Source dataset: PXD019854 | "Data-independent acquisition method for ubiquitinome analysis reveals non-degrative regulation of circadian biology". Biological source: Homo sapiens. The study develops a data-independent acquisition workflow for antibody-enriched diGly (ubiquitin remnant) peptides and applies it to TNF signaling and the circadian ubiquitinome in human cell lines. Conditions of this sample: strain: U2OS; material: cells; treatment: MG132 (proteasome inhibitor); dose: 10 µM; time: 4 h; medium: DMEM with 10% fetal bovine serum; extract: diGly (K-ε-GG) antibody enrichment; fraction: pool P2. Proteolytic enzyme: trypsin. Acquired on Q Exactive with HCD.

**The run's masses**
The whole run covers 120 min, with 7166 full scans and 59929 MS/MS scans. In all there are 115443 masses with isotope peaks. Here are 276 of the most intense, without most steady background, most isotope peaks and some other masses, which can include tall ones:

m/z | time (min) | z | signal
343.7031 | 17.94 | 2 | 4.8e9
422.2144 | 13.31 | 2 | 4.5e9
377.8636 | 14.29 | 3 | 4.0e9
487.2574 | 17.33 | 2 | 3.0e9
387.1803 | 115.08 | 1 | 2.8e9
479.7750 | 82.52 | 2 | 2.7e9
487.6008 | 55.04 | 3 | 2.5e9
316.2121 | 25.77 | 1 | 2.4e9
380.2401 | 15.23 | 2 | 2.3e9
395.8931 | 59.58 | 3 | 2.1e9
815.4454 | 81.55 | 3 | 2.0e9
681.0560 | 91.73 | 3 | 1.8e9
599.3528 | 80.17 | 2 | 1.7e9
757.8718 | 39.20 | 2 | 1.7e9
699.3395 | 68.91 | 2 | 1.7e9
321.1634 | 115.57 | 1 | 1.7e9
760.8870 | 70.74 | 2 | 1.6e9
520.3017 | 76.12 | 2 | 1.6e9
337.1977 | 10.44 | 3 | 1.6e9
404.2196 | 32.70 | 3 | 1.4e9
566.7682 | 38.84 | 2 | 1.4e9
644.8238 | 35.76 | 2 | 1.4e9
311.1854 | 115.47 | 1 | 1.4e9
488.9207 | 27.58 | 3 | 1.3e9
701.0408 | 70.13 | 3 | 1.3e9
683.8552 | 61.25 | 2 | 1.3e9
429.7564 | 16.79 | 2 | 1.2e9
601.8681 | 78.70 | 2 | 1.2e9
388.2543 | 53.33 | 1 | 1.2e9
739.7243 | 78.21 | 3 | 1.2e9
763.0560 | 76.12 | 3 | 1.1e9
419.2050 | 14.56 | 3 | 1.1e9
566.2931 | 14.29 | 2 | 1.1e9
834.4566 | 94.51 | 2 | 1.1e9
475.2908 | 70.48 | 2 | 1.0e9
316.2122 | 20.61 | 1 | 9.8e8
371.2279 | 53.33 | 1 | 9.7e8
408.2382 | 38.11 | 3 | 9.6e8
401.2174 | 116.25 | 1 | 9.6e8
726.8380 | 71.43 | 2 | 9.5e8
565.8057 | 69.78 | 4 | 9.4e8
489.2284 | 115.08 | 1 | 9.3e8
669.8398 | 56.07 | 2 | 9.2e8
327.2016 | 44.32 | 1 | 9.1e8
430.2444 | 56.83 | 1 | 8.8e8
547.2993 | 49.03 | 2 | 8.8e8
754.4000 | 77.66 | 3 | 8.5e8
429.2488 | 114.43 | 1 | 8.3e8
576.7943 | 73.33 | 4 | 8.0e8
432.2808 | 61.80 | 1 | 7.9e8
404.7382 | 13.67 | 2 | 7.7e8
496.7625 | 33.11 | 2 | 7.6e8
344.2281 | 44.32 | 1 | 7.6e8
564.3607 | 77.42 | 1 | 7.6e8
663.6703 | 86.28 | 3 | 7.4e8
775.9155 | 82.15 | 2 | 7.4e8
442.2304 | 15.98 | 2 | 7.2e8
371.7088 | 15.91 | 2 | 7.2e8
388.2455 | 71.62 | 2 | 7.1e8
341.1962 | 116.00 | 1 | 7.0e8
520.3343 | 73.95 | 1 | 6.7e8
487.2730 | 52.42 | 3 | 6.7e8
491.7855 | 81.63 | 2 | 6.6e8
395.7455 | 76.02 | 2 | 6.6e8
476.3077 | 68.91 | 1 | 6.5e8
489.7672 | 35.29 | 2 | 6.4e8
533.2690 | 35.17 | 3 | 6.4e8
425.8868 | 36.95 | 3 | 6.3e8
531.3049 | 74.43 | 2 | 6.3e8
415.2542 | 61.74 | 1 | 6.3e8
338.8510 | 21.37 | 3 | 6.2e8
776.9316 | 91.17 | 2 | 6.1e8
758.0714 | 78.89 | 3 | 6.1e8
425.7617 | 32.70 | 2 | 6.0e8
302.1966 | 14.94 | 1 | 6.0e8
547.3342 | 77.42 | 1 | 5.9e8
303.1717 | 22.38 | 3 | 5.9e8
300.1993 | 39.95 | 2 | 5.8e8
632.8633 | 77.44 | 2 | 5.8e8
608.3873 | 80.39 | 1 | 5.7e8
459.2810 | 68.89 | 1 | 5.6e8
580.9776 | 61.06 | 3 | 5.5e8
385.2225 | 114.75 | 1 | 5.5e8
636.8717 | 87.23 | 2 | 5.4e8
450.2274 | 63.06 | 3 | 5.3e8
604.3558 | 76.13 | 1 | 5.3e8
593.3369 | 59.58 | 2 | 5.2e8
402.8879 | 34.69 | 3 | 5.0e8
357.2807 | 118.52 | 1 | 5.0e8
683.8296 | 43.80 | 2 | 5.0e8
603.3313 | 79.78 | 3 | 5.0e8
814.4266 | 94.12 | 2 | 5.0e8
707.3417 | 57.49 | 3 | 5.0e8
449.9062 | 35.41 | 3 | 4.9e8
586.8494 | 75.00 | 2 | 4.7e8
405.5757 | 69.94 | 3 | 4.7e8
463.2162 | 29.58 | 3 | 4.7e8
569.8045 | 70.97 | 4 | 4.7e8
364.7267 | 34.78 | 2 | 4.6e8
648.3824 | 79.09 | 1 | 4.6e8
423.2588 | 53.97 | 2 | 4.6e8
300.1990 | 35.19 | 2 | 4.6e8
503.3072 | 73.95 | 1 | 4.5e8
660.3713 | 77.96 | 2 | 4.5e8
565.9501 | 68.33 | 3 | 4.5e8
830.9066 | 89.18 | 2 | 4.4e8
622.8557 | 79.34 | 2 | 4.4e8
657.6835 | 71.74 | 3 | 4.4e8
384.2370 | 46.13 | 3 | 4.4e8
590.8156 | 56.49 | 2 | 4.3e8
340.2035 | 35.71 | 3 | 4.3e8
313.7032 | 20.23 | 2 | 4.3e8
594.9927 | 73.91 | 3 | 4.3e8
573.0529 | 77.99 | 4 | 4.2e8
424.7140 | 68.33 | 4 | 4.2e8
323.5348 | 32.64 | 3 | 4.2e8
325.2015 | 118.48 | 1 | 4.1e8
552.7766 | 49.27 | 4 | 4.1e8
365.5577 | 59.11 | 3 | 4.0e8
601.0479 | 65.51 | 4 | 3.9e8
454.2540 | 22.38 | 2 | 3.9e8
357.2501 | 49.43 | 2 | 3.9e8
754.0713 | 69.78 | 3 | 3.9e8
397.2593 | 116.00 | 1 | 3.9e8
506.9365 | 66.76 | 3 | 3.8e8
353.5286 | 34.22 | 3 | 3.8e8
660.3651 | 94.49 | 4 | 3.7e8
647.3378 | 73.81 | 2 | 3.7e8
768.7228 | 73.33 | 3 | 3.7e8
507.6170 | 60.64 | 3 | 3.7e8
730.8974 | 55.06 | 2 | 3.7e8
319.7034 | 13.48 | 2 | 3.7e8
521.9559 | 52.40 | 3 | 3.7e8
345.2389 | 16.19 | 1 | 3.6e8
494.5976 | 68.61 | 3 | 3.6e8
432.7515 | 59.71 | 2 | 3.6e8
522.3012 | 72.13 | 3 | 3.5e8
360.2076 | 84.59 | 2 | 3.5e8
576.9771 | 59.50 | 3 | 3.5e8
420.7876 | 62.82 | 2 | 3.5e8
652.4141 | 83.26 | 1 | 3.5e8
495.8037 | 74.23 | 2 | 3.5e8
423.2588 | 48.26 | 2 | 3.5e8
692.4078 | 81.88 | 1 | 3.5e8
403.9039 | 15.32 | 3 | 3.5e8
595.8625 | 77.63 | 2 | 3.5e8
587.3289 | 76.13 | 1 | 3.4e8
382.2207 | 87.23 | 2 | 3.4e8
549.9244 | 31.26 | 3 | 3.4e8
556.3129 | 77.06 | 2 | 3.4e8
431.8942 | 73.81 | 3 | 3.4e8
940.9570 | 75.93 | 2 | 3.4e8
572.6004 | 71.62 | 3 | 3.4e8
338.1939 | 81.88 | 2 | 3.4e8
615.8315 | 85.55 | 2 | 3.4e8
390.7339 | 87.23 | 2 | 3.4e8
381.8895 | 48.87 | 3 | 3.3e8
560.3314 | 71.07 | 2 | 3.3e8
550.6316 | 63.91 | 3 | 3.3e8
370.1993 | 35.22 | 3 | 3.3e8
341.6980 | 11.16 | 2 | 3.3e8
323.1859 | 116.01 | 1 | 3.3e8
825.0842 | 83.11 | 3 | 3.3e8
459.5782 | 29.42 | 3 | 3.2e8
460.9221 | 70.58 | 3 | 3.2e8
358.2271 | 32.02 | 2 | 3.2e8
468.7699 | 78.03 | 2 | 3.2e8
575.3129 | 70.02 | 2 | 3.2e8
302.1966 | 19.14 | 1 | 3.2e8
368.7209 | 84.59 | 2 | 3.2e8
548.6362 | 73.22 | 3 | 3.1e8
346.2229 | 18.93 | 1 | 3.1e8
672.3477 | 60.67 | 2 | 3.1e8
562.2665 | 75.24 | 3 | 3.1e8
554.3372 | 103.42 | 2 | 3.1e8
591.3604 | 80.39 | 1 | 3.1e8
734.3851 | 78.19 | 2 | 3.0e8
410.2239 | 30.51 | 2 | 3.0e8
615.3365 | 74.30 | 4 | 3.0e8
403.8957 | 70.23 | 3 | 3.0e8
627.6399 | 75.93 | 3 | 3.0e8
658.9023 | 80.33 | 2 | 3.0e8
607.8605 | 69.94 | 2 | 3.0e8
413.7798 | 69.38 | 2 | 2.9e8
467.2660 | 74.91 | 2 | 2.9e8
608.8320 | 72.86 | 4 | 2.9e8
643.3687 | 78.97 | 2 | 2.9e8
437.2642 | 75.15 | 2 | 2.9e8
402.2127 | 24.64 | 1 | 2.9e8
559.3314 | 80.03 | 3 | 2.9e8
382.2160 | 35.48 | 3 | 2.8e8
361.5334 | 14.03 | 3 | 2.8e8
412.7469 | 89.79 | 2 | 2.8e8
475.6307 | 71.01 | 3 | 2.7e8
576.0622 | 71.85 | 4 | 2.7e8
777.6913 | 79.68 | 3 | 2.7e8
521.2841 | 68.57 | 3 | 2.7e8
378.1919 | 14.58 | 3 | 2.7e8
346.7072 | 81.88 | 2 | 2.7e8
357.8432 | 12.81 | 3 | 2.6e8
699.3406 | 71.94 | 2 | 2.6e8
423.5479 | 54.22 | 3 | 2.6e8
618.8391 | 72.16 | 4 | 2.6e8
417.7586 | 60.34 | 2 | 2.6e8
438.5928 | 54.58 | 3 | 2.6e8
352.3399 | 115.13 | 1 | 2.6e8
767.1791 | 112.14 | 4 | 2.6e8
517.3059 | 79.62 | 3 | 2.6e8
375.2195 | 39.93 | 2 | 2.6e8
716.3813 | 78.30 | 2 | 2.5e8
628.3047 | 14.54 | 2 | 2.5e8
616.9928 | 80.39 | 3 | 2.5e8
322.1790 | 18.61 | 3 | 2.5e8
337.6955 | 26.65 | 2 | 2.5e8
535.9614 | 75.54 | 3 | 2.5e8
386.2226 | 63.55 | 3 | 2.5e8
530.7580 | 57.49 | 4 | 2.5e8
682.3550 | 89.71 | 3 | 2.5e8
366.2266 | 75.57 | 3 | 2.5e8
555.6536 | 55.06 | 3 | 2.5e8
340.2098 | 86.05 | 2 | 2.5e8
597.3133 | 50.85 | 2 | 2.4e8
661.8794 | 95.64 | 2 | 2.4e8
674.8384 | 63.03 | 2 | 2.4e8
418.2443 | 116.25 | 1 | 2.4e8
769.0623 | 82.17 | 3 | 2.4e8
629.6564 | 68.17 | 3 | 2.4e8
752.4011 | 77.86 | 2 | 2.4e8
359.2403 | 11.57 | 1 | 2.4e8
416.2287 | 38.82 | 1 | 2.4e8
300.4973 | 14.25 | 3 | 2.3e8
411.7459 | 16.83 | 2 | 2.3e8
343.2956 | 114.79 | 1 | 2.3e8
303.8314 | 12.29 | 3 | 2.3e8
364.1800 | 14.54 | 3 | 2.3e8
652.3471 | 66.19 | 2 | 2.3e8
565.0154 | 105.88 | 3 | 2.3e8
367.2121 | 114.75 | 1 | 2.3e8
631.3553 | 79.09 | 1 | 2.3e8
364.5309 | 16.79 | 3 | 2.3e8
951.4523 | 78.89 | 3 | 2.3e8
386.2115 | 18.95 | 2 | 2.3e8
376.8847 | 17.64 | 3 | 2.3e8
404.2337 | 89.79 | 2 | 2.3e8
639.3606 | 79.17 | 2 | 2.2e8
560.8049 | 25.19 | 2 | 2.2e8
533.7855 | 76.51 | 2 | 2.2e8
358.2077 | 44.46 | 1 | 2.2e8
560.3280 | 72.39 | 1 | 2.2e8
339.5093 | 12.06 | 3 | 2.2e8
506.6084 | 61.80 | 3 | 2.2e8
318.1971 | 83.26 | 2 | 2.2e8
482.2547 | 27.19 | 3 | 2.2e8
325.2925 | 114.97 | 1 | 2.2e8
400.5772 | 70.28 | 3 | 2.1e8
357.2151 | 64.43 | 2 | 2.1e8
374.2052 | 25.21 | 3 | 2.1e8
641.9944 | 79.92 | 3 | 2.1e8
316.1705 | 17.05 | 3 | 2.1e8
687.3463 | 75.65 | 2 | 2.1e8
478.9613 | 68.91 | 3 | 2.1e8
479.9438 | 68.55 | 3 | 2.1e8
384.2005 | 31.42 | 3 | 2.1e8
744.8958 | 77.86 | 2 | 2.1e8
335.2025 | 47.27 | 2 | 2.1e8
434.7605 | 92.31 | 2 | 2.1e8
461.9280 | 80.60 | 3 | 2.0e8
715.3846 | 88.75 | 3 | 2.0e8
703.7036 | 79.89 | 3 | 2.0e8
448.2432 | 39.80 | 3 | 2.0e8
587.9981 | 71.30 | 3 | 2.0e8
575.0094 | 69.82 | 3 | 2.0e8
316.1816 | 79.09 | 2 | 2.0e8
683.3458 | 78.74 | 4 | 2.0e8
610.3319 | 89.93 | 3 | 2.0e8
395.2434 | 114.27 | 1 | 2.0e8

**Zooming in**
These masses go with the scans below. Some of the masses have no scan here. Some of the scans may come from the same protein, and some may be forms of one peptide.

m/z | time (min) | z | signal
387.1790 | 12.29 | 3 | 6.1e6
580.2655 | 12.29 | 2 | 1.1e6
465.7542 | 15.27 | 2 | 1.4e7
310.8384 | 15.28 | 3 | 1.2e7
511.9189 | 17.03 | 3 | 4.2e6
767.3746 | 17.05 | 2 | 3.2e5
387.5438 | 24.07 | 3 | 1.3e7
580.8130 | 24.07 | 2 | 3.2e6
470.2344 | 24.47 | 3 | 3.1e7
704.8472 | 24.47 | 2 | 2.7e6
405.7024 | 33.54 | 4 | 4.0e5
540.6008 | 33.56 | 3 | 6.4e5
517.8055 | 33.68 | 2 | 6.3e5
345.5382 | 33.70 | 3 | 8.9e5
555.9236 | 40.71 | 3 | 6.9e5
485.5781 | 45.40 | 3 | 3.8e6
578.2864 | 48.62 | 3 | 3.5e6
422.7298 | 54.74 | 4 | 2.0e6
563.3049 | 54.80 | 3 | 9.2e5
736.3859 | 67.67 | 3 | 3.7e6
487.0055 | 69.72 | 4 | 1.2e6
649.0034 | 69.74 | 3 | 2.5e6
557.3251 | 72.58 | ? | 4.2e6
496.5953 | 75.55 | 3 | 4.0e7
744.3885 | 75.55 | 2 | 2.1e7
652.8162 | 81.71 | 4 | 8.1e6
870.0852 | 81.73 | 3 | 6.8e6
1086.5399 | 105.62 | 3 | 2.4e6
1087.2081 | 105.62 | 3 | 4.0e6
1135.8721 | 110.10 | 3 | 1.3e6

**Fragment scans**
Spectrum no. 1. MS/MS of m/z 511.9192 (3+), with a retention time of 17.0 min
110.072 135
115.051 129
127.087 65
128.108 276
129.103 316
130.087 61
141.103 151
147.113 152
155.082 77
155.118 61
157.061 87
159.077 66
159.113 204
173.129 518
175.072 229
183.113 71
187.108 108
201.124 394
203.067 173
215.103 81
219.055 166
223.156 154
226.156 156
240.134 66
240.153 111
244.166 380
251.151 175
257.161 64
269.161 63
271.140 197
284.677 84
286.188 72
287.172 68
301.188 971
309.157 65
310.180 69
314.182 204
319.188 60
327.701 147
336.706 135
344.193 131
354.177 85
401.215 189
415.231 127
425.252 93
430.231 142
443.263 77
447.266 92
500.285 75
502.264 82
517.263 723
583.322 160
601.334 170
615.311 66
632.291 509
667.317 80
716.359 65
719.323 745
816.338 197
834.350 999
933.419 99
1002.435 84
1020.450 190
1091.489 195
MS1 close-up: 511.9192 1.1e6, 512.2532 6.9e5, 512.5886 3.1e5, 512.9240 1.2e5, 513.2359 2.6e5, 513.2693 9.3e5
Peptide call: VTK[GG]ASVDSDSEGPK
Confidence: confident
From: Melanoma-associated antigen E1 (MAGEE1, Q9HCI5)
Peak assignments: {"int. GP-28": 127.087, "y1-18": 129.103, "y1-17": 130.087, "y1": 147.113, "int. GP": 155.082, "int. AS": 159.077, "int. SV-28": 159.113, "a2": 173.129, "int. DS-28": 175.072, "b2-18": 183.113, "int. SV": 187.108, "b2": 201.124, "int. DS": 203.067, "int. VD": 215.103, "y2-18": 226.156, "y2": 244.166, "int. K[GG]A-28": 286.188, "y3": 301.188, "int. K[GG]A": 314.182, "int. TK[GG]": 344.193, "int. K[GG]AS": 401.215, "int. TK[GG]A": 415.231, "b3-18": 425.252, "y4": 430.231, "b3": 443.263, "int. K[GG]ASV": 500.285, "int. TK[GG]AS": 502.264, "y5": 517.263, "b5-18": 583.322, "b5": 601.334, "y6": 632.291, "y12^2": 667.317, "y7": 719.323, "y8-18": 816.338, "y8": 834.350, "y9": 933.419, "y10-18": 1002.435, "y10": 1020.450, "y11": 1091.489}

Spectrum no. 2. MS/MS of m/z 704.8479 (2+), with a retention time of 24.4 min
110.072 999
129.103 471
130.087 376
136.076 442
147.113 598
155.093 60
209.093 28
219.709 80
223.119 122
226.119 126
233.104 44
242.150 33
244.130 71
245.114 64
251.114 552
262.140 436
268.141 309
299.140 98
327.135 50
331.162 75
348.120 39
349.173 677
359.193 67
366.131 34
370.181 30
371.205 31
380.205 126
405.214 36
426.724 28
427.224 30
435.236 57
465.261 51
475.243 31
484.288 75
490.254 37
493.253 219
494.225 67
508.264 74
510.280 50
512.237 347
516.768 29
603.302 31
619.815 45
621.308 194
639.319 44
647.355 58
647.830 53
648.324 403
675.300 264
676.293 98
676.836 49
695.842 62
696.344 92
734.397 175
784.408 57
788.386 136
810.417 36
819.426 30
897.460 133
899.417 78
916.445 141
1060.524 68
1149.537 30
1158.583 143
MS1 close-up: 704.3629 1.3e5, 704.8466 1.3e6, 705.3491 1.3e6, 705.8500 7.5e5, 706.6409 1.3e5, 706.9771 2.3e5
Peptide call: [Acetyl]-AHK[GG]QIYYSDK
Confidence: confident
From: Cyclin-dependent kinases regulatory subunit 2 (CKS2, P33552)
Peak assignments: {"imm(H)": 110.072, "y1-18": 129.103, "y1-17": 130.087, "imm(Y)": 136.076, "y1": 147.113, "a2": 223.119, "b2-18": 233.104, "int. QI": 242.150, "y2-18": 244.130, "y2-17": 245.114, "b2": 251.114, "y2": 262.140, "int. YY-28": 299.140, "int. YY": 327.135, "y3-18": 331.162, "int. YSD-18": 348.120, "y3": 349.173, "int. YSD": 366.131, "int. K[GG]Q": 371.205, "int. HK[GG]": 380.205, "int. QIY": 405.214, "a3": 465.261, "b3-18": 475.243, "int. K[GG]QI": 484.288, "b3": 493.253, "y4-18": 494.225, "int. HK[GG]Q": 508.264, "y4": 512.237, "b4-18": 603.302, "b4": 621.308, "y9-18^2": 639.319, "int. K[GG]QIY": 647.355, "y9^2": 648.324, "y5": 675.300, "precursor-18^2": 695.842, "precursor-18^2 isotope": 696.344, "b5": 734.397, "y6": 788.386, "b6": 897.460, "y7-17": 899.417, "y7": 916.445, "b7": 1060.524, "y8": 1158.583}

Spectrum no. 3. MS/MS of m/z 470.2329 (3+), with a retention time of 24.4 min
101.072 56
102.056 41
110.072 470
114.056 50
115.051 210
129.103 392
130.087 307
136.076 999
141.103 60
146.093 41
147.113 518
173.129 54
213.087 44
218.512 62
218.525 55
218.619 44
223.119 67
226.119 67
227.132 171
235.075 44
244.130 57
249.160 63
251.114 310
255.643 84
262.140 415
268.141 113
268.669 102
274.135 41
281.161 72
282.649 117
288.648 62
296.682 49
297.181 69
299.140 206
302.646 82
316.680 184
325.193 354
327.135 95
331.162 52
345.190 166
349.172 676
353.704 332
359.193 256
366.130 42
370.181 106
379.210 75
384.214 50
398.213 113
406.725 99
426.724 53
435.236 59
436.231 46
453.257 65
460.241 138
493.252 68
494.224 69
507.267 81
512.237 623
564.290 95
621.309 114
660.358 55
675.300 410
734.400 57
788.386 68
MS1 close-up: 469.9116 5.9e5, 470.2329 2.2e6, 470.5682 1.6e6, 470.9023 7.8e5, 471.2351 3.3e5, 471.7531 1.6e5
Same neutral mass as scan 2, at another charge and at about the same time. The peaks in common include scan 2's b4, b5, y1, y2, y3, y4, y5 and y6.
Peptide call: [Acetyl]-AHK[GG]QIYYSDK
Confidence: confident
From: Cyclin-dependent kinases regulatory subunit 2 (CKS2, P33552)
Peak assignments: {"imm(Q)": 101.072, "imm(H)": 110.072, "b1": 114.056, "y1-18": 129.103, "y1-17": 130.087, "imm(Y)": 136.076, "y1": 147.113, "a2": 223.119, "y2-18": 244.130, "b2": 251.114, "y2": 262.140, "int. YY-28": 299.140, "b4-17^2": 302.646, "int. YY": 327.135, "y3-18": 331.162, "y3": 349.172, "int. YSD": 366.130, "b3": 493.252, "y4-18": 494.224, "y4": 512.237, "b4": 621.309, "y5": 675.300, "b5": 734.400, "y6": 788.386}

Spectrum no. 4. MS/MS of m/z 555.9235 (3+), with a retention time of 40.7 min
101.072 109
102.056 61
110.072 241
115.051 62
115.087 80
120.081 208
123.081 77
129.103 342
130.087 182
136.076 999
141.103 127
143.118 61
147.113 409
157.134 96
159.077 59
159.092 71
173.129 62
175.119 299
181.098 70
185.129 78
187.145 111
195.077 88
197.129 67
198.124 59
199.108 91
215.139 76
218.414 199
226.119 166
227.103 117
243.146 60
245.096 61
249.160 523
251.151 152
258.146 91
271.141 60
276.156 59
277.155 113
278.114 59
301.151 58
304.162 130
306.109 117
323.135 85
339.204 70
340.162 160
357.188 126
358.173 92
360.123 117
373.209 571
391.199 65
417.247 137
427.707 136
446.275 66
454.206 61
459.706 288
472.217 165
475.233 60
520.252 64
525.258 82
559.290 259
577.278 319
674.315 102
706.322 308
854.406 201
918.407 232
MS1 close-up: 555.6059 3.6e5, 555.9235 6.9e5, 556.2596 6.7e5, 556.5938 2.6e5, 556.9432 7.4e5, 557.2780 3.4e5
Peptide call: IYNK[GG]DPM[Oxidation]DWPEK
Confidence: confident
From: Melanoma-associated antigen E1 (MAGEE1, Q9HCI5)
Peak assignments: {"imm(E)": 102.056, "y1-18": 129.103, "y1-17": 130.087, "imm(Y)": 136.076, "y1": 147.113, "imm(W)": 159.092, "int. PE-28": 199.108, "int. PE": 227.103, "int. PM[Oxidation]": 245.096, "a2": 249.160, "y2-18": 258.146, "y4-18^2": 271.141, "y2": 276.156, "b2": 277.155, "int. YN": 278.114, "int. NK[GG]": 357.188, "int. K[GG]D": 358.173, "int. DPM[Oxidation]": 360.123, "y3": 373.209, "b3": 391.199, "y7-64^2": 427.707, "y7^2": 459.706, "int. NK[GG]D": 472.217, "int. YNK[GG]": 520.252, "y4": 559.290, "y5": 674.315, "y7-64": 854.406, "y7": 918.407}

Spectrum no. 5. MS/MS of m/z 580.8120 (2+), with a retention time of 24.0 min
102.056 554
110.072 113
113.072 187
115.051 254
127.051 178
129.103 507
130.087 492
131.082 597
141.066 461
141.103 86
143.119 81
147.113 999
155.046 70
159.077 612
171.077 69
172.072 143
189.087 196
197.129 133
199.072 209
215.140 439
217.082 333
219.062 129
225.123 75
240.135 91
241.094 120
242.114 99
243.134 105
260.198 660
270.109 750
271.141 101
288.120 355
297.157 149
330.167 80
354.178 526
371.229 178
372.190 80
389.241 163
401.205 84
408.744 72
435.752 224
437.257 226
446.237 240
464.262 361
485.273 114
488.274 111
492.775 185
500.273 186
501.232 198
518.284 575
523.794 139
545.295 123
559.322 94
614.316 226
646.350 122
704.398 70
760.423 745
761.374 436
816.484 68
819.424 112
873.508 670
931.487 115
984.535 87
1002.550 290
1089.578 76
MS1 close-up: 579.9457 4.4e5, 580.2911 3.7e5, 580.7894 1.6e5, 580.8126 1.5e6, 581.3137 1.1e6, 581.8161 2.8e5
Peptide call: ASELK[GG]EEIK
Confidence: confident
From: Condensin complex subunit 3 (NCAPG, Q9BPX3)
Peak assignments: {"imm(E)": 102.056, "y1-18": 129.103, "y1-17": 130.087, "a2": 131.082, "b2-18": 141.066, "y1": 147.113, "b2": 159.077, "int. SE-28": 189.087, "int. SE-18": 199.072, "int. EL-28": 215.140, "int. SE": 217.082, "int. EL-18": 225.123, "int. EL": 243.134, "y2": 260.198, "b3-18": 270.109, "b3": 288.120, "int. SEL": 330.167, "int. K[GG]E-18": 354.178, "y3-18": 371.229, "int. K[GG]E": 372.190, "y3": 389.241, "b4": 401.205, "y6^2": 437.257, "int. ELK[GG]": 485.273, "y7-18^2": 492.775, "y4-18": 500.273, "int. K[GG]EE": 501.232, "y4": 518.284, "y8^2": 545.295, "int. ELK[GG]E": 614.316, "y5": 760.423, "y6": 873.508, "y7-18": 984.535, "y7": 1002.550, "y8": 1089.578}

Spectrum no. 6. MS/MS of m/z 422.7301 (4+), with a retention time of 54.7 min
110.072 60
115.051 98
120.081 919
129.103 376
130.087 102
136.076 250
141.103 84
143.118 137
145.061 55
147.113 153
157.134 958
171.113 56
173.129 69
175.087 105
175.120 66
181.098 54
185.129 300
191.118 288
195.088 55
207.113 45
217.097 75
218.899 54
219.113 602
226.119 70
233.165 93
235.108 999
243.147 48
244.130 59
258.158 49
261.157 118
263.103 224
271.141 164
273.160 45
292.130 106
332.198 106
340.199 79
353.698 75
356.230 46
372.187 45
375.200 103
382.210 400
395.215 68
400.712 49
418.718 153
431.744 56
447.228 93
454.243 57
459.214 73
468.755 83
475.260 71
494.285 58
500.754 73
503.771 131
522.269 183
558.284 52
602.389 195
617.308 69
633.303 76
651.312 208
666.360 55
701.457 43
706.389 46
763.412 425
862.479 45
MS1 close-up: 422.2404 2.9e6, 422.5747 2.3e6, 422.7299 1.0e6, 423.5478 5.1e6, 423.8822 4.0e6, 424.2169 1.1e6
Peptide call: LAYQVLAEK[GG]VHM[Oxidation]R
Confidence: confident
From: Condensin complex subunit 3 (NCAPG, Q9BPX3)
Peak assignments: {"imm(H)": 110.072, "imm(Y)": 136.076, "a2": 157.134, "y1": 175.120, "b2": 185.129, "y2-64": 258.158, "y3-64": 395.215, "y5^2": 400.712, "y3": 459.214, "y7-64^2": 468.755, "y4-64": 494.285, "y7^2": 500.754, "y4": 558.284}

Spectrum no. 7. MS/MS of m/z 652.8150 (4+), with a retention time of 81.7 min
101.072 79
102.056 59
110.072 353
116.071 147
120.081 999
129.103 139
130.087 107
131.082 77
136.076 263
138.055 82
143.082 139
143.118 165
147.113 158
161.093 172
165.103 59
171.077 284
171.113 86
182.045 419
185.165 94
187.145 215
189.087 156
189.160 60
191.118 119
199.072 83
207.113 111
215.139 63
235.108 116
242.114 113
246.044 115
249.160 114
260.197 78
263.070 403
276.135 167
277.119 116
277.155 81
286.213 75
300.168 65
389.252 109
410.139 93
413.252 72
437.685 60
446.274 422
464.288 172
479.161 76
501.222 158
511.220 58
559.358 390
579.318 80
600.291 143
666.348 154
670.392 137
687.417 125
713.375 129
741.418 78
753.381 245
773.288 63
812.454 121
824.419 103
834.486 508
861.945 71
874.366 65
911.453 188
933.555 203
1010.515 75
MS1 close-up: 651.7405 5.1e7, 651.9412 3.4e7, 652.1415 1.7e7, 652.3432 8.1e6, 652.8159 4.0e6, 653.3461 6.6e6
Peptide call: DM[Oxidation]FSFEIPEHHVIVSASSDGFIK
Confidence: confident
From: p21-activated protein kinase-interacting protein 1 (PAK1IP1, Q9NWT1)
Peak assignments: {"imm(E)": 102.056, "imm(H)": 110.072, "imm(F)": 120.081, "y1-18": 129.103, "y1-17": 130.087, "y1": 147.113, "b2-64": 199.072, "y2": 260.197, "b2": 263.070, "b3": 410.139, "y4": 464.288, "b4-18": 479.161, "int. PEHH": 501.222, "int. FSFE": 511.220, "y5": 579.318, "int. PEHHV": 600.291, "y6": 666.348, "int. PEHHVI": 713.375, "y7": 753.381, "b6": 773.288, "y8": 824.419, "y16^2": 861.945, "y9": 911.453, "y10": 1010.515}

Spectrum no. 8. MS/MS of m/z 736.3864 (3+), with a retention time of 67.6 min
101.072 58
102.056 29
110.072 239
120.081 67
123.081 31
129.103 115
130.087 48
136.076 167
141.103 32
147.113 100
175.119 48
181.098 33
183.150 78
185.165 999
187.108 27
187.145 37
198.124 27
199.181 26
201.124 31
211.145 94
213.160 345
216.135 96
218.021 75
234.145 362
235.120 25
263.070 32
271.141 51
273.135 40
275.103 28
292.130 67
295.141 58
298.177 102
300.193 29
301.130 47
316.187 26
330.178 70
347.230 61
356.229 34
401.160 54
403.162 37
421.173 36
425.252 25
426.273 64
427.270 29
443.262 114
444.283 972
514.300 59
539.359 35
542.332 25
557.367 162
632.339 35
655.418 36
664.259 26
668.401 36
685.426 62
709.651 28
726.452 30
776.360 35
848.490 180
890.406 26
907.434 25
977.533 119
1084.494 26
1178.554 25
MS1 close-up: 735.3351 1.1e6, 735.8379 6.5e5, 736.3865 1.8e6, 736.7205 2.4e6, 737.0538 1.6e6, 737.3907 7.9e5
Peptide call: IVSK[GG]LADM[Oxidation]NQEYQLPLSK
Confidence: confident
From: Probable ATP-dependent RNA helicase DDX60 (DDX60, Q8IY21)
Peak assignments: {"imm(Q)": 101.072, "imm(E)": 102.056, "y1-18": 129.103, "y1-17": 130.087, "imm(Y)": 136.076, "y1": 147.113, "int. LP-28": 183.150, "a2": 185.165, "int. VS": 187.108, "int. LS": 201.124, "int. LP": 211.145, "b2": 213.160, "y2-18": 216.135, "y2": 234.145, "int. DM[Oxidation]": 263.070, "int. YQ": 292.130, "int. PLS": 298.177, "b3": 300.193, "int. SK[GG]": 330.178, "y3": 347.230, "int. K[GG]L": 356.229, "int. QEY-18": 403.162, "int. QEY": 421.173, "int. SK[GG]L-18": 425.252, "y4-18": 426.273, "int. K[GG]LA": 427.270, "int. SK[GG]L": 443.262, "y4": 444.283, "int. SK[GG]LA": 514.300, "y5-18": 539.359, "b4": 542.332, "y5": 557.367, "b5": 655.418, "y6-17": 668.401, "y6": 685.426, "b6": 726.452, "y7": 848.490, "y8": 977.533}

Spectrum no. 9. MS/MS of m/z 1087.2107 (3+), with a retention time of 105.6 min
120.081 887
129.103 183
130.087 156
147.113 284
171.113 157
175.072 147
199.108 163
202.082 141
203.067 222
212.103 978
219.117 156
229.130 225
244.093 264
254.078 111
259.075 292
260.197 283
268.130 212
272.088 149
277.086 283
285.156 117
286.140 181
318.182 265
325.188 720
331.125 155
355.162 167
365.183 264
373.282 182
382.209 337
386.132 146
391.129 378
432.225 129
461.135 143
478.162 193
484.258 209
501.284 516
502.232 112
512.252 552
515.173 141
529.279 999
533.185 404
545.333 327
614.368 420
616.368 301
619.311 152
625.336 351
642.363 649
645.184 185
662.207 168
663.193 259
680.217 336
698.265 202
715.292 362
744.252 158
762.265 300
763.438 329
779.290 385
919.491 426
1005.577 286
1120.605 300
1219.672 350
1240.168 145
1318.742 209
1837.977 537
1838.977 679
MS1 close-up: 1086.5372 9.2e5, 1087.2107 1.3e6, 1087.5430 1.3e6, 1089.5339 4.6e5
Peptide call: DSSNEM[Oxidation]VPNLGFIPTSSFVVDK[GG]FAGDILK as its M+2 isotope
Confidence: confident
From: Probable ATP-dependent RNA helicase DDX60 (DDX60, Q8IY21)
Peak assignments: {"imm(F)": 120.081, "y1-18": 129.103, "y1-17": 130.087, "y1": 147.113, "a2": 175.072, "b2": 203.067, "int. AGD": 244.093, "y2": 260.197, "int. PTS-18": 268.130, "b3-18": 272.088, "int. NLG": 285.156, "int. PTS": 286.140, "int. LGF": 318.182, "int. PNL": 325.188, "int. SNE": 331.125, "y3": 373.282, "int. PNLG": 382.209, "b4-18": 386.132, "int. NEM[Oxidation]": 391.129, "int. NLGF": 432.225, "int. SNEM[Oxidation]": 478.162, "b5-18": 515.173, "int. PNLGF": 529.279, "b5": 533.185, "y5": 545.333, "y6": 616.368, "int. PTSSFV": 619.311, "int. PNLGFI": 642.363, "b6-18": 662.207, "b6-17": 663.193, "b6": 680.217, "b7-64": 715.292, "b7-17": 762.265, "y7": 763.438, "b7": 779.290, "y16^2": 919.491, "y8": 1005.577, "y9": 1120.605, "y10": 1219.672, "y22^2": 1240.168, "y11": 1318.742, "y16": 1837.977, "y16 isotope": 1838.977}

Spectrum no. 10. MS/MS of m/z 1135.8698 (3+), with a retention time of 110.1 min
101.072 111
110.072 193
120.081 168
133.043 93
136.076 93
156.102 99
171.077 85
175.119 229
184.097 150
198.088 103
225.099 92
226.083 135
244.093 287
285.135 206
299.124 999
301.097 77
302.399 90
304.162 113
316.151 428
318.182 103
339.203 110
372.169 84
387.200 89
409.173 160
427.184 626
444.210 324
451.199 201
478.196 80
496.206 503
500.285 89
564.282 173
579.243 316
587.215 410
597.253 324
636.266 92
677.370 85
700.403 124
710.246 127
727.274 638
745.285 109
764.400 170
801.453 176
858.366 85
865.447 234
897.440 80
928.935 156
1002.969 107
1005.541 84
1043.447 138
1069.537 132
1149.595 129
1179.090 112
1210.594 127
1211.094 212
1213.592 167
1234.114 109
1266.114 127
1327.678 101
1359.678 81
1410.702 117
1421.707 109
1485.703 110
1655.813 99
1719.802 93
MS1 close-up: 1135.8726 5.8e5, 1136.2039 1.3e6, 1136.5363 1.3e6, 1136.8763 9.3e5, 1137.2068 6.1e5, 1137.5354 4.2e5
Peptide call: LSDQ[Ammonia-loss]C[Carbamidomethyl]TGLQGFLVFHSFGGGTGSGFTSLLM[Oxidation]ER
Confidence: possible
From: Tubulin alpha-4A chain (TUBA4A, P68366), if the peptide is right
Peak assignments: {"imm(Q)": 101.072, "imm(H)": 110.072, "imm(F)": 120.081, "imm(C(cam))": 133.043, "y1": 175.119, "int. HS": 225.099, "int. FH": 285.135, "y2": 304.162, "b3": 316.151, "int. GFL": 318.182, "int. FHS": 372.169, "y3-64": 387.200, "b4-18": 409.173, "b4": 427.184, "y3": 451.199, "y4-64": 500.285, "y4": 564.282, "b5": 587.215, "y5": 677.370, "y6-64": 700.403, "b7-18": 727.274, "b7": 745.285, "y6": 764.400, "y7-64": 801.453, "b8": 858.366, "y7": 865.447, "y18^2": 928.935, "y9-64": 1005.541, "b10": 1043.447, "y9": 1069.537, "y11-64": 1149.595, "y23^2": 1210.594, "y23^2 isotope": 1211.094, "y11": 1213.592, "y24-17^2": 1266.114, "y26-64^2": 1327.678, "y26^2": 1359.678, "y15-64": 1421.707, "y15": 1485.703, "y17-64": 1655.813, "y17": 1719.802}

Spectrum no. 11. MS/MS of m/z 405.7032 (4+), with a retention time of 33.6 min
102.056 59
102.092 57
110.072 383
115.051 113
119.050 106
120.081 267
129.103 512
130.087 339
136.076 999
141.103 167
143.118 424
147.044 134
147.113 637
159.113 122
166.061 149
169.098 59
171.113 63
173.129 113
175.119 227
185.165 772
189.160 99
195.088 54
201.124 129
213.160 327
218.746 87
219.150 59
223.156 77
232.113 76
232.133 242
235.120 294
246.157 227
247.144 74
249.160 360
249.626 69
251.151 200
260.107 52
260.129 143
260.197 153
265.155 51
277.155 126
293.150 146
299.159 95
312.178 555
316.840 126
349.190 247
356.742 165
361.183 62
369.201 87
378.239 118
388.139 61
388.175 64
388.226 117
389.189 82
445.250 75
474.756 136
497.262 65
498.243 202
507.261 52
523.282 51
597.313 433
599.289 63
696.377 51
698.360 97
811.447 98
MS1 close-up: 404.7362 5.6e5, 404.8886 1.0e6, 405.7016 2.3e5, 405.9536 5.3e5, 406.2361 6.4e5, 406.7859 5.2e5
Peptide call: YNDLEK[GG]HVC[Carbamidomethyl]SIK
Confidence: probable
From: Probable ATP-dependent RNA helicase DDX60 (DDX60, Q8IY21)
Peak assignments: {"imm(E)": 102.056, "imm(H)": 110.072, "y1-18": 129.103, "y1-17": 130.087, "imm(Y)": 136.076, "y1": 147.113, "b2-18": 260.107, "y2": 260.197, "y4": 507.261}
Looks chimeric with: GIPHLVTHDAR (3+, m/z 405.89): b2 171.113, y1 175.119, y2 246.157, y3 361.183, y4 498.243, y5 599.289, y6 698.360, y7 811.447

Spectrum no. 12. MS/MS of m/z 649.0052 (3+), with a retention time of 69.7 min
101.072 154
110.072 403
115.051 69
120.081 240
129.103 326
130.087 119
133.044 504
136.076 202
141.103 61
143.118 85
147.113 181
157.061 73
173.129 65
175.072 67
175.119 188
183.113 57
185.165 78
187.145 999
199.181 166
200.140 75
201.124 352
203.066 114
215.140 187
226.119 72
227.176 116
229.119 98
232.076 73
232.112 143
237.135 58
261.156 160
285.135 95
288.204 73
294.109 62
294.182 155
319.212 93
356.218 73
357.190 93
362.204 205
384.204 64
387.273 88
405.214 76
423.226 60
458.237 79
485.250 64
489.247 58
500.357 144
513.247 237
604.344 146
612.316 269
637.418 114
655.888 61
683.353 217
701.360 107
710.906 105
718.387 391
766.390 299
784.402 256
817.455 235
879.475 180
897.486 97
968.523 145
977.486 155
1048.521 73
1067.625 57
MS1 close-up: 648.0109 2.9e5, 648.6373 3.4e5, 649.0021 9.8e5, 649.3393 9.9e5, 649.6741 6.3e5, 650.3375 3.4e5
Peptide call: DIFHVATLAC[Carbamidomethyl]VNK[GG]TNK
Confidence: confident
From: Rho-related GTP-binding protein RhoE (RND3, P61587)
Peak assignments: {"imm(H)": 110.072, "imm(F)": 120.081, "y1-18": 129.103, "y1-17": 130.087, "imm(C(cam))": 133.044, "y1": 147.113, "int. TL-28": 187.145, "a2": 201.124, "int. TL": 215.140, "b2": 229.119, "int. AC[Carbamidomethyl]": 232.076, "int. HV": 237.135, "y2": 261.156, "int. FH": 285.135, "int. NK[GG]": 357.190, "y3": 362.204, "int. FHV": 384.204, "int. NK[GG]T": 458.237, "a4": 485.250, "y7^2": 489.247, "b4": 513.247, "y4": 604.344, "b5": 612.316, "b6": 683.353, "y5-17": 701.360, "y5": 718.387, "b7-18": 766.390, "b7": 784.402, "y6": 817.455, "b8-18": 879.475, "b8": 897.486, "b9": 968.523, "y7": 977.486, "y8": 1048.521}

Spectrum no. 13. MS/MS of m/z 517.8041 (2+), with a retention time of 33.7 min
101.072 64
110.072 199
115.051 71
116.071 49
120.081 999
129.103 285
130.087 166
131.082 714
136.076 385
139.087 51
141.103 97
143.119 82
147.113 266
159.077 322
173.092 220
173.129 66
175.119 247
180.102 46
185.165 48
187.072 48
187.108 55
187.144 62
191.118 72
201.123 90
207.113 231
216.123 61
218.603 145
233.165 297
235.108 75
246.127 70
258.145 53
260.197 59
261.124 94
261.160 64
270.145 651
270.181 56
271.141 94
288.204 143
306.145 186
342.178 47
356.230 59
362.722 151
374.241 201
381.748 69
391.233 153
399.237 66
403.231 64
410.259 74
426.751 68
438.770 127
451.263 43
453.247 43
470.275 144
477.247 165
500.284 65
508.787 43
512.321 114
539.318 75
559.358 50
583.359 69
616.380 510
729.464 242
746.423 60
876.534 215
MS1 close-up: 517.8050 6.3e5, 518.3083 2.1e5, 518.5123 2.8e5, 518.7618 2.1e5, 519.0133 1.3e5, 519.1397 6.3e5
Peptide call: SAFIK[GG]NIK
Confidence: confident
From: p21-activated protein kinase-interacting protein 1 (PAK1IP1, Q9NWT1)
Peak assignments: {"imm(F)": 120.081, "y1-18": 129.103, "y1-17": 130.087, "a2": 131.082, "y1": 147.113, "b2": 159.077, "int. FI-28": 233.165, "y2": 260.197, "int. FI": 261.160, "b3": 306.145, "y3-18": 356.230, "y3": 374.241, "y6^2": 438.770, "int. IK[GG]N": 470.275, "int. IK[GG]NI": 583.359, "y4": 616.380, "y5": 729.464, "y6": 876.534}

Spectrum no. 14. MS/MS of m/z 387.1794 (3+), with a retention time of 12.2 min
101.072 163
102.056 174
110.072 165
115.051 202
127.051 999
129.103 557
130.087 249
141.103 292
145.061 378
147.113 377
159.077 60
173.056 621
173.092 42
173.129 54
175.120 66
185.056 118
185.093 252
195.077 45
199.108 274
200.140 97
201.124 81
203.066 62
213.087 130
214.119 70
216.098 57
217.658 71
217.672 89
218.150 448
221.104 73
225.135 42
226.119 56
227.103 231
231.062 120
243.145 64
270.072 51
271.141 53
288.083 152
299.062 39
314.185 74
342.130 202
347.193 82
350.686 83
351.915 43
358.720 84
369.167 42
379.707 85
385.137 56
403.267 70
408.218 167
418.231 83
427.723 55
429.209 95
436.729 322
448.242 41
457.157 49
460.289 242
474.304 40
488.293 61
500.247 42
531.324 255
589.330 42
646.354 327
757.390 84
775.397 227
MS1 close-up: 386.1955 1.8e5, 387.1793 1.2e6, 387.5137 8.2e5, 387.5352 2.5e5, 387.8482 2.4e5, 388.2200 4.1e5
Peptide call: GDDPEDAK[GG]AK
Confidence: confident
From: Probable ATP-dependent RNA helicase DDX60 (DDX60, Q8IY21) (or a close relative)
Peak assignments: {"imm(E)": 102.056, "y1-18": 129.103, "y1-17": 130.087, "a2": 145.061, "y1": 147.113, "b2": 173.056, "y2-18": 200.140, "y2-17": 201.124, "y2": 218.150, "b3-18": 270.072, "b3": 288.083, "int. DPE": 342.130, "b4": 385.137, "y7-18^2": 427.723, "int. DAK[GG]": 429.209, "y7^2": 436.729, "int. DDPE": 457.157, "y3": 460.289, "int. DAK[GG]A": 500.247, "y4": 531.324, "y5": 646.354, "y6-18": 757.390, "y6": 775.397}

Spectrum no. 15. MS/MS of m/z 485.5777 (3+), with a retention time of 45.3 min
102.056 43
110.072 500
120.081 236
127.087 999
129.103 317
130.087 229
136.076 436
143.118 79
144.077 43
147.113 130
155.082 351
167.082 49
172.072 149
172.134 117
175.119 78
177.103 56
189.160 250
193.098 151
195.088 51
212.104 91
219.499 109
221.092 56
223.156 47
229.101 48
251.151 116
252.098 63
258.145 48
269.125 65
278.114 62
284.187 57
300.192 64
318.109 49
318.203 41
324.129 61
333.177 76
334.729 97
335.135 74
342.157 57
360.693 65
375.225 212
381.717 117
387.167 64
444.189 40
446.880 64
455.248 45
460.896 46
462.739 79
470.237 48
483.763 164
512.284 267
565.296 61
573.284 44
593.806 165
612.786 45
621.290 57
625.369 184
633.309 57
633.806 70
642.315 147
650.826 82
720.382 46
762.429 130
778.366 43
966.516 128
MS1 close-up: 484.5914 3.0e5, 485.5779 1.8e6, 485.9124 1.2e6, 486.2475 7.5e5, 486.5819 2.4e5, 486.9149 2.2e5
Peptide call: no peptide assigned

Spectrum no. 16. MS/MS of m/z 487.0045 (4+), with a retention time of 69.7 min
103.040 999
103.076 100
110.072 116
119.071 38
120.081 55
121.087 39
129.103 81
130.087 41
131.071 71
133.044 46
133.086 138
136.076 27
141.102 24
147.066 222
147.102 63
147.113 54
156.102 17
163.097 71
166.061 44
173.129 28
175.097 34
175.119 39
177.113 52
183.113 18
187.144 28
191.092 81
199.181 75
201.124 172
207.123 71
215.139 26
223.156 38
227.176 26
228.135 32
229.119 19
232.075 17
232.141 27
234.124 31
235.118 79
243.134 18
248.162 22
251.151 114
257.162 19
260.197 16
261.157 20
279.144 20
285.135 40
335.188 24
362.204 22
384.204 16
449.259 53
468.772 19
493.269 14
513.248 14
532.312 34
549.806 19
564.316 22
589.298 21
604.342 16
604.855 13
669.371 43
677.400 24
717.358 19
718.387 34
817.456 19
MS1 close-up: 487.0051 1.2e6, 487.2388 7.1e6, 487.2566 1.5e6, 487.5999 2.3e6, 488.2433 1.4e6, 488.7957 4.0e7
Same neutral mass as scan 12, in a different charge state and at about the same time. Recurring here: that scan's b2, b4, y1, y2, y3, y4, y5 and y6.
Peptide call: DIFHVATLAC[Carbamidomethyl]VNK[GG]TNK
Confidence: confident
From: Rho-related GTP-binding protein RhoE (RND3, P61587)
Peak assignments: {"imm(H)": 110.072, "imm(F)": 120.081, "y1-18": 129.103, "y1-17": 130.087, "imm(C(cam))": 133.044, "y1": 147.113, "a2": 201.124, "b2": 229.119, "y2": 261.157, "y3": 362.204, "b4": 513.248, "y4": 604.342, "y5": 718.387, "y6": 817.456}

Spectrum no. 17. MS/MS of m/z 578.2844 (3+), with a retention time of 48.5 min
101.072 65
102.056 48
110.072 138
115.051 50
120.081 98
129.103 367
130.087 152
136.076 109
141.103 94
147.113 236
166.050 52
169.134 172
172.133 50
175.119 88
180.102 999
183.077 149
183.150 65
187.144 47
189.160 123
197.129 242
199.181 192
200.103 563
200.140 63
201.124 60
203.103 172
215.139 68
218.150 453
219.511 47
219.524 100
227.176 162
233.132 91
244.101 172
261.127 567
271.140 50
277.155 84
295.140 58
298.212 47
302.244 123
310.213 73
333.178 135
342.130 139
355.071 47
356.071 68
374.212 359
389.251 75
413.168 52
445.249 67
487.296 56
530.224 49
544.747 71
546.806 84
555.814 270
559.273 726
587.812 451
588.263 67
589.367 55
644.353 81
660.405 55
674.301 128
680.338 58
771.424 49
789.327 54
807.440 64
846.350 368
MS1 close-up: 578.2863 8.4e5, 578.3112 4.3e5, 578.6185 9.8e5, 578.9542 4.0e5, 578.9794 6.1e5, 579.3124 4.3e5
Peptide call: LM[Oxidation]LLASK[GG]GDDPEDAK
Confidence: confident
From: Probable ATP-dependent RNA helicase DDX60 (DDX60, Q8IY21) (or a close relative)
Peak assignments: {"imm(E)": 102.056, "y1-18": 129.103, "y1-17": 130.087, "y1": 147.113, "b2-64": 197.129, "y2-18": 200.140, "y2-17": 201.124, "y2": 218.150, "a2": 233.132, "b2": 261.127, "int. LLA": 298.212, "b3-64": 310.213, "y3": 333.178, "int. DPE": 342.130, "b3": 374.212, "int. PEDA": 413.168, "int. M[Oxidation]LLA": 445.249, "b4": 487.296, "int. K[GG]GDD": 530.224, "y9^2": 544.747, "y5": 559.273, "y10^2": 588.263, "y6": 674.301, "y7": 789.327, "y8": 846.350}

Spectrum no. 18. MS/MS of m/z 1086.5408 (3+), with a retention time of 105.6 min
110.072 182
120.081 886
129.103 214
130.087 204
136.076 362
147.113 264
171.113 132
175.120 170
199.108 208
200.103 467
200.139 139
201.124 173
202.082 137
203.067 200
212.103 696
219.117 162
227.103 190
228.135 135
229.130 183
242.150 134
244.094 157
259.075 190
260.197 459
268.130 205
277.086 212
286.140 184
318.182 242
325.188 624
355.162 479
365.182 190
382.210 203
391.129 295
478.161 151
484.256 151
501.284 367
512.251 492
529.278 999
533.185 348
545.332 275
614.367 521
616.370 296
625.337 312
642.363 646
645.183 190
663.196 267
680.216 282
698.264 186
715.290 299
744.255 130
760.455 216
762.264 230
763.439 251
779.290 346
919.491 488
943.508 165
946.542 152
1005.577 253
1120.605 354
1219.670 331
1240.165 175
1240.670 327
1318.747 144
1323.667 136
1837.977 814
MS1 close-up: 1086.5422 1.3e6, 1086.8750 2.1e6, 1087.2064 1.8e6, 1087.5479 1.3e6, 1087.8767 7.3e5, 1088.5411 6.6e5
Peptide call: DSSNEM[Oxidation]VPNLGFIPTSSFVVDK[GG]FAGDILK
Confidence: confident
From: Probable ATP-dependent RNA helicase DDX60 (DDX60, Q8IY21)
Peak assignments: {"imm(F)": 120.081, "y1-18": 129.103, "y1-17": 130.087, "y1": 147.113, "b2": 203.067, "int. AGD": 244.094, "y2": 260.197, "int. PTS-18": 268.130, "int. PTS": 286.140, "int. LGF": 318.182, "int. PNL": 325.188, "int. PNLG": 382.210, "int. NEM[Oxidation]": 391.129, "int. SNEM[Oxidation]": 478.161, "int. PNLGF": 529.278, "b5": 533.185, "y5": 545.332, "y6": 616.370, "int. PNLGFI": 642.363, "b6-17": 663.196, "b6": 680.216, "b7-64": 715.290, "b7-17": 762.264, "y7": 763.439, "b7": 779.290, "y16^2": 919.491, "y8": 1005.577, "y9": 1120.605, "y10": 1219.670, "y22^2": 1240.165, "y22^2 isotope": 1240.670, "y11": 1318.747, "y16": 1837.977}

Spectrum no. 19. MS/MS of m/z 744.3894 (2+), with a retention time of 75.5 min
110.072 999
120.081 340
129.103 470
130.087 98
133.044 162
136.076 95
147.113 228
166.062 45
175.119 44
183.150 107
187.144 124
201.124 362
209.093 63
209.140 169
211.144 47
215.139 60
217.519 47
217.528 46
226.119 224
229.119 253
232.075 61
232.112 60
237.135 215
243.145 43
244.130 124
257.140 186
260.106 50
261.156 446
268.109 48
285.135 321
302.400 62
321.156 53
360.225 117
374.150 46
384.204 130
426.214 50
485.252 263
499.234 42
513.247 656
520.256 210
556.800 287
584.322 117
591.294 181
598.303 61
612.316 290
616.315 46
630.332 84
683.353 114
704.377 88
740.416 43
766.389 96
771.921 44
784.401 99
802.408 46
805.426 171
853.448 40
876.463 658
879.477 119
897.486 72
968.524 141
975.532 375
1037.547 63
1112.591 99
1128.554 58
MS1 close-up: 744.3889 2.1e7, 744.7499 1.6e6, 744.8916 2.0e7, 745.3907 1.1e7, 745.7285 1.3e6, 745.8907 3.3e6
Relative to scan 16, the neutral mass is about 457.22 Da lighter. Shared peaks include that scan's b2, b4, y1 and y2. Shifted by that mass: that scan's y6 to 360.225 (y3 here).
Peptide call: DIFHVATLAC[Carbamidomethyl]VNK
Confidence: confident
From: Rho-related GTP-binding protein RhoE (RND3, P61587)
Peak assignments: {"imm(H)": 110.072, "imm(F)": 120.081, "y1-18": 129.103, "y1-17": 130.087, "imm(C(cam))": 133.044, "y1": 147.113, "int. TL-28": 187.144, "a2": 201.124, "int. HV-28": 209.140, "int. TL": 215.139, "b2": 229.119, "int. AC[Carbamidomethyl]": 232.075, "int. C[Carbamidomethyl]V-28": 232.112, "int. HV": 237.135, "y2-18": 243.145, "y2-17": 244.130, "int. FH-28": 257.140, "int. C[Carbamidomethyl]V": 260.106, "y2": 261.156, "int. FH": 285.135, "y3": 360.225, "int. C[Carbamidomethyl]VN": 374.150, "int. FHV": 384.204, "a4": 485.252, "b4": 513.247, "y4": 520.256, "y10^2": 556.800, "a5": 584.322, "y5": 591.294, "b5": 612.316, "y11^2": 630.332, "b6": 683.353, "y6": 704.377, "b7-18": 766.389, "b7": 784.401, "y7": 805.426, "y8": 876.463, "b8-18": 879.477, "b8": 897.486, "b9": 968.524, "y9": 975.532, "y10": 1112.591, "b10": 1128.554}

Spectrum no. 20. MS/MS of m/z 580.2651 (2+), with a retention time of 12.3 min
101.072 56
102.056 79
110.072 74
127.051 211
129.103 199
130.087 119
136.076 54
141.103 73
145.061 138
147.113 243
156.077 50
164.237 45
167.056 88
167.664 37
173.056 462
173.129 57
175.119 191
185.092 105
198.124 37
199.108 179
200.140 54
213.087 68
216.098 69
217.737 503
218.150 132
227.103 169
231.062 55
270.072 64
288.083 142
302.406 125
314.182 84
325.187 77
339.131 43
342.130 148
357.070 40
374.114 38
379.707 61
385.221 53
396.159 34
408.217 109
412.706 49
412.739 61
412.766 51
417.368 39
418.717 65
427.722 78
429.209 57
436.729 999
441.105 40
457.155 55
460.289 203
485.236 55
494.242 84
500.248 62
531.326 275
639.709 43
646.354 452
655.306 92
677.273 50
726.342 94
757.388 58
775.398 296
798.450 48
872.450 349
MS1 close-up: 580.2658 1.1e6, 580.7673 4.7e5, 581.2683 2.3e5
Same neutral mass as scan 14, at another charge and at about the same time. The peaks in common include scan 14's b3, y1, y2, y3, y4, y5, y6 and y7^2.
Peptide call: GDDPEDAK[GG]AK
Confidence: confident
From: Probable ATP-dependent RNA helicase DDX60 (DDX60, Q8IY21) (or a close relative)
Peak assignments: {"imm(E)": 102.056, "y1-18": 129.103, "y1-17": 130.087, "a2": 145.061, "y1": 147.113, "b2": 173.056, "int. DP-28": 185.092, "int. PE-28": 199.108, "y2-18": 200.140, "int. DP": 213.087, "y2": 218.150, "int. PE": 227.103, "int. DD": 231.062, "b3-18": 270.072, "b3": 288.083, "int. AK[GG]": 314.182, "int. DPE": 342.130, "int. AK[GG]A": 385.221, "y7-18^2": 427.722, "int. DAK[GG]": 429.209, "y7^2": 436.729, "int. DDPE": 457.155, "y3": 460.289, "y8-18^2": 485.236, "y8^2": 494.242, "int. DAK[GG]A": 500.248, "y4": 531.326, "y5": 646.354, "int. PEDAK[GG]": 655.306, "int. PEDAK[GG]A": 726.342, "y6-18": 757.388, "y6": 775.398, "y7": 872.450}

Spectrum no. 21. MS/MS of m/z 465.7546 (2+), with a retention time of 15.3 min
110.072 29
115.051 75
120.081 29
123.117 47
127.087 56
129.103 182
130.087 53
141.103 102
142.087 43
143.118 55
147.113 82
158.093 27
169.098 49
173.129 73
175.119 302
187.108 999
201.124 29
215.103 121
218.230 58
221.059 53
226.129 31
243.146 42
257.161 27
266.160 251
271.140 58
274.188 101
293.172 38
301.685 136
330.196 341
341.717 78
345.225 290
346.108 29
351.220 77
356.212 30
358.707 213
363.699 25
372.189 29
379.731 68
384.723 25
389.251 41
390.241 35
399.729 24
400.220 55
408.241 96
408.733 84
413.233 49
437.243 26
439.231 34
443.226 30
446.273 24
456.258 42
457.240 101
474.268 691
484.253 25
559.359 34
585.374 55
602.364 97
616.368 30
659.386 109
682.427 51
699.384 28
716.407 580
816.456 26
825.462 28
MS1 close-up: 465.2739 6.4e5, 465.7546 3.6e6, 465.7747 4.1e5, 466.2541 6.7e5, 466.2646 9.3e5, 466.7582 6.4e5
Peptide call: DVK[GG]EAVR
Confidence: confident
From: Condensin complex subunit 3 (NCAPG, Q9BPX3)
Peak assignments: {"y1-17": 158.093, "y1": 175.119, "a2": 187.108, "b2": 215.103, "y2-17": 257.161, "y2": 274.188, "y3": 345.225, "y5^2": 358.707, "int. K[GG]E": 372.189, "y6-17^2": 399.729, "y6^2": 408.241, "b3-18": 439.231, "int. K[GG]EA": 443.226, "y4-18": 456.258, "b3": 457.240, "y4": 474.268, "y5-17": 699.384, "y5": 716.407}

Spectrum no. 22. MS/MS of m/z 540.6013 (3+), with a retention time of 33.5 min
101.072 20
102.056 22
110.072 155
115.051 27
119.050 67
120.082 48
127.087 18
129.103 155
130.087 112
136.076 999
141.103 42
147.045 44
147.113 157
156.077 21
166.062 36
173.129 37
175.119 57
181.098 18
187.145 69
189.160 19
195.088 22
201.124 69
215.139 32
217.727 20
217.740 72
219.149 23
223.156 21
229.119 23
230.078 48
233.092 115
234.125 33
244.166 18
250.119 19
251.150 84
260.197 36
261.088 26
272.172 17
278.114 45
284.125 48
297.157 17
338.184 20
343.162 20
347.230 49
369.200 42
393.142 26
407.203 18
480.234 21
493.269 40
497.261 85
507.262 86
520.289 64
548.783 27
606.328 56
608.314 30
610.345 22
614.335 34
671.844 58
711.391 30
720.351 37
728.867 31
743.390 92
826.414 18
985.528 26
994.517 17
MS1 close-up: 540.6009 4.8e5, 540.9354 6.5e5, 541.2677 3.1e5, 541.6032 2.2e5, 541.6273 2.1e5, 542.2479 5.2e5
The same neutral mass as scan 11, at another charge and at about the same time. Shared peaks include that scan's y1, y2 and y4.
Peptide call: YNDLEK[GG]HVC[Carbamidomethyl]SIK
Confidence: confident
From: Probable ATP-dependent RNA helicase DDX60 (DDX60, Q8IY21)
Peak assignments: {"imm(E)": 102.056, "imm(H)": 110.072, "y1-18": 129.103, "y1-17": 130.087, "imm(Y)": 136.076, "y1": 147.113, "int. SI-28": 173.129, "int. SI": 201.124, "int. DL": 229.119, "int. ND": 230.078, "a2": 250.119, "y2": 260.197, "b2-17": 261.088, "b2": 278.114, "int. NDL": 343.162, "y3": 347.230, "b3": 393.142, "y7^2": 493.269, "y4": 507.262, "y8-18^2": 548.783, "y5": 606.328, "int. EK[GG]HV": 608.314, "y9^2": 614.335, "y10^2": 671.844, "y11-17^2": 720.351, "y11^2": 728.867, "y6": 743.390, "y7": 985.528}

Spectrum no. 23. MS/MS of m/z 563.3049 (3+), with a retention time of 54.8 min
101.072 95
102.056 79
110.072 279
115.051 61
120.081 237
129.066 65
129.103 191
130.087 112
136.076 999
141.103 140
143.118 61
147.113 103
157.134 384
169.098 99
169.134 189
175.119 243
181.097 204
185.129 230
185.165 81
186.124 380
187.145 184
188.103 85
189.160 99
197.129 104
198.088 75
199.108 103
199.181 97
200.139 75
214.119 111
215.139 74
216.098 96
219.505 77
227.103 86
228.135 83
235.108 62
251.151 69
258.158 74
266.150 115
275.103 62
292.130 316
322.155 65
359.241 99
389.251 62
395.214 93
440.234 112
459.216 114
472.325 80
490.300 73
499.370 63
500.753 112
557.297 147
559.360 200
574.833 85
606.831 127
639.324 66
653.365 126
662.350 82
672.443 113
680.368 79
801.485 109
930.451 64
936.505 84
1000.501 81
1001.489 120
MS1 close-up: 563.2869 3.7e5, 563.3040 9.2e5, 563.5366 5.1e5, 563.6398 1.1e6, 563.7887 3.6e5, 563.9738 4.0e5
Same neutral mass as scan 6, at another charge and at about the same time. Shared peaks include that scan's b2, y1, y3 and y7^2.
Peptide call: LAYQVLAEK[GG]VHM[Oxidation]R
Confidence: confident
From: Condensin complex subunit 3 (NCAPG, Q9BPX3)
Peak assignments: {"imm(Q)": 101.072, "imm(E)": 102.056, "imm(H)": 110.072, "imm(Y)": 136.076, "a2": 157.134, "y1": 175.119, "b2": 185.129, "y2-64": 258.158, "y2": 322.155, "y3-64": 395.214, "y3": 459.216, "y7^2": 500.753, "y8^2": 557.297, "y9-64^2": 574.833, "y9^2": 606.831, "y10-17^2": 662.350, "y7-64": 936.505, "y7": 1000.501}

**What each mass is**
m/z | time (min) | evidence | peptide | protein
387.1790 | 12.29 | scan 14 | GDDPEDAK[GG]AK | DDX60 (or a close relative)
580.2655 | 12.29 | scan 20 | GDDPEDAK[GG]AK | DDX60 (or a close relative)
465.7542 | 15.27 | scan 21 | DVK[GG]EAVR | NCAPG
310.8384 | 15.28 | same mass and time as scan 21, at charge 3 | DVK[GG]EAVR | NCAPG
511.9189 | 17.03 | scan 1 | VTK[GG]ASVDSDSEGPK | MAGEE1
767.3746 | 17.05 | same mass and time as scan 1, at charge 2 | VTK[GG]ASVDSDSEGPK | MAGEE1
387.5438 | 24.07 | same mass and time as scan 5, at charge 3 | ASELK[GG]EEIK | NCAPG
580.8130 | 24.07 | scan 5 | ASELK[GG]EEIK | NCAPG
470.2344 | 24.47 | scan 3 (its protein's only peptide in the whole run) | [Acetyl]-AHK[GG]QIYYSDK | CKS2 (rests on one peptide)
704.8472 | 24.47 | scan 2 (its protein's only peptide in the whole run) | [Acetyl]-AHK[GG]QIYYSDK | CKS2 (rests on one peptide)
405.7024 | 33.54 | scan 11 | YNDLEK[GG]HVC[Carbamidomethyl]SIK | DDX60
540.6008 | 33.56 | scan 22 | YNDLEK[GG]HVC[Carbamidomethyl]SIK | DDX60
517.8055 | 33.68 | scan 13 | SAFIK[GG]NIK | PAK1IP1
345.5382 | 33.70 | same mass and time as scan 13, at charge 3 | SAFIK[GG]NIK | PAK1IP1
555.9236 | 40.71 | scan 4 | IYNK[GG]DPM[Oxidation]DWPEK | MAGEE1
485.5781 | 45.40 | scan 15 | unknown | -
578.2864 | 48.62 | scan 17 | LM[Oxidation]LLASK[GG]GDDPEDAK | DDX60 (or a close relative)
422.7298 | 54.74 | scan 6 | LAYQVLAEK[GG]VHM[Oxidation]R | NCAPG
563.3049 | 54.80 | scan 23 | LAYQVLAEK[GG]VHM[Oxidation]R | NCAPG
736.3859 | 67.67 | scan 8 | IVSK[GG]LADM[Oxidation]NQEYQLPLSK | DDX60
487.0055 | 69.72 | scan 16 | DIFHVATLAC[Carbamidomethyl]VNK[GG]TNK | RND3
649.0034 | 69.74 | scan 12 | DIFHVATLAC[Carbamidomethyl]VNK[GG]TNK | RND3
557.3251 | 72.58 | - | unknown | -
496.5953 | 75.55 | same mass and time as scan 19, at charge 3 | DIFHVATLAC[Carbamidomethyl]VNK | RND3
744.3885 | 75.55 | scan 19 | DIFHVATLAC[Carbamidomethyl]VNK | RND3
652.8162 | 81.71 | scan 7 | DM[Oxidation]FSFEIPEHHVIVSASSDGFIK | PAK1IP1
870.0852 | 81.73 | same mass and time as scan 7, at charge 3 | DM[Oxidation]FSFEIPEHHVIVSASSDGFIK | PAK1IP1
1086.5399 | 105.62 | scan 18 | DSSNEM[Oxidation]VPNLGFIPTSSFVVDK[GG]FAGDILK | DDX60
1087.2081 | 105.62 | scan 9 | DSSNEM[Oxidation]VPNLGFIPTSSFVVDK[GG]FAGDILK as its M+2 isotope | DDX60
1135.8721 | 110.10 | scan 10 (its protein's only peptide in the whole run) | LSDQ[Ammonia-loss]C[Carbamidomethyl]TGLQGFLVFHSFGGGTGSGFTSLLM[Oxidation]ER (uncertain) | TUBA4A, if the peptide is right (rests on one peptide)

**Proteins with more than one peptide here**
- Scans 1 and 4: 2 peptides of Melanoma-associated antigen E1 (MAGEE1, Q9HCI5). These scans cover residues 438-451 and 675-686 of its 957 residues.
- Scans 5, 6, 21 and 23: 3 peptides of Condensin complex subunit 3 (NCAPG, Q9BPX3). These scans cover residues 219-225, 227-239 and 518-526 of its 1015 residues.
- Scans 7 and 13: 2 peptides of p21-activated protein kinase-interacting protein 1 (PAK1IP1, Q9NWT1). These scans cover residues 157-164 and 250-272 of its 392 residues.
- Scans 8, 9, 11, 14, 17, 18, 20 and 22: 5 peptides of Probable ATP-dependent RNA helicase DDX60 (DDX60, Q8IY21). These scans cover residues 447-475, 983-994, 1372-1388 and 1542-1559 of its 1712 residues. 2 of the peptides could also come from a close relative.
- Scans 12, 16 and 19: 2 peptides of Rho-related GTP-binding protein RhoE (RND3, P61587). These scans cover residues 188-203 of its 244 residues.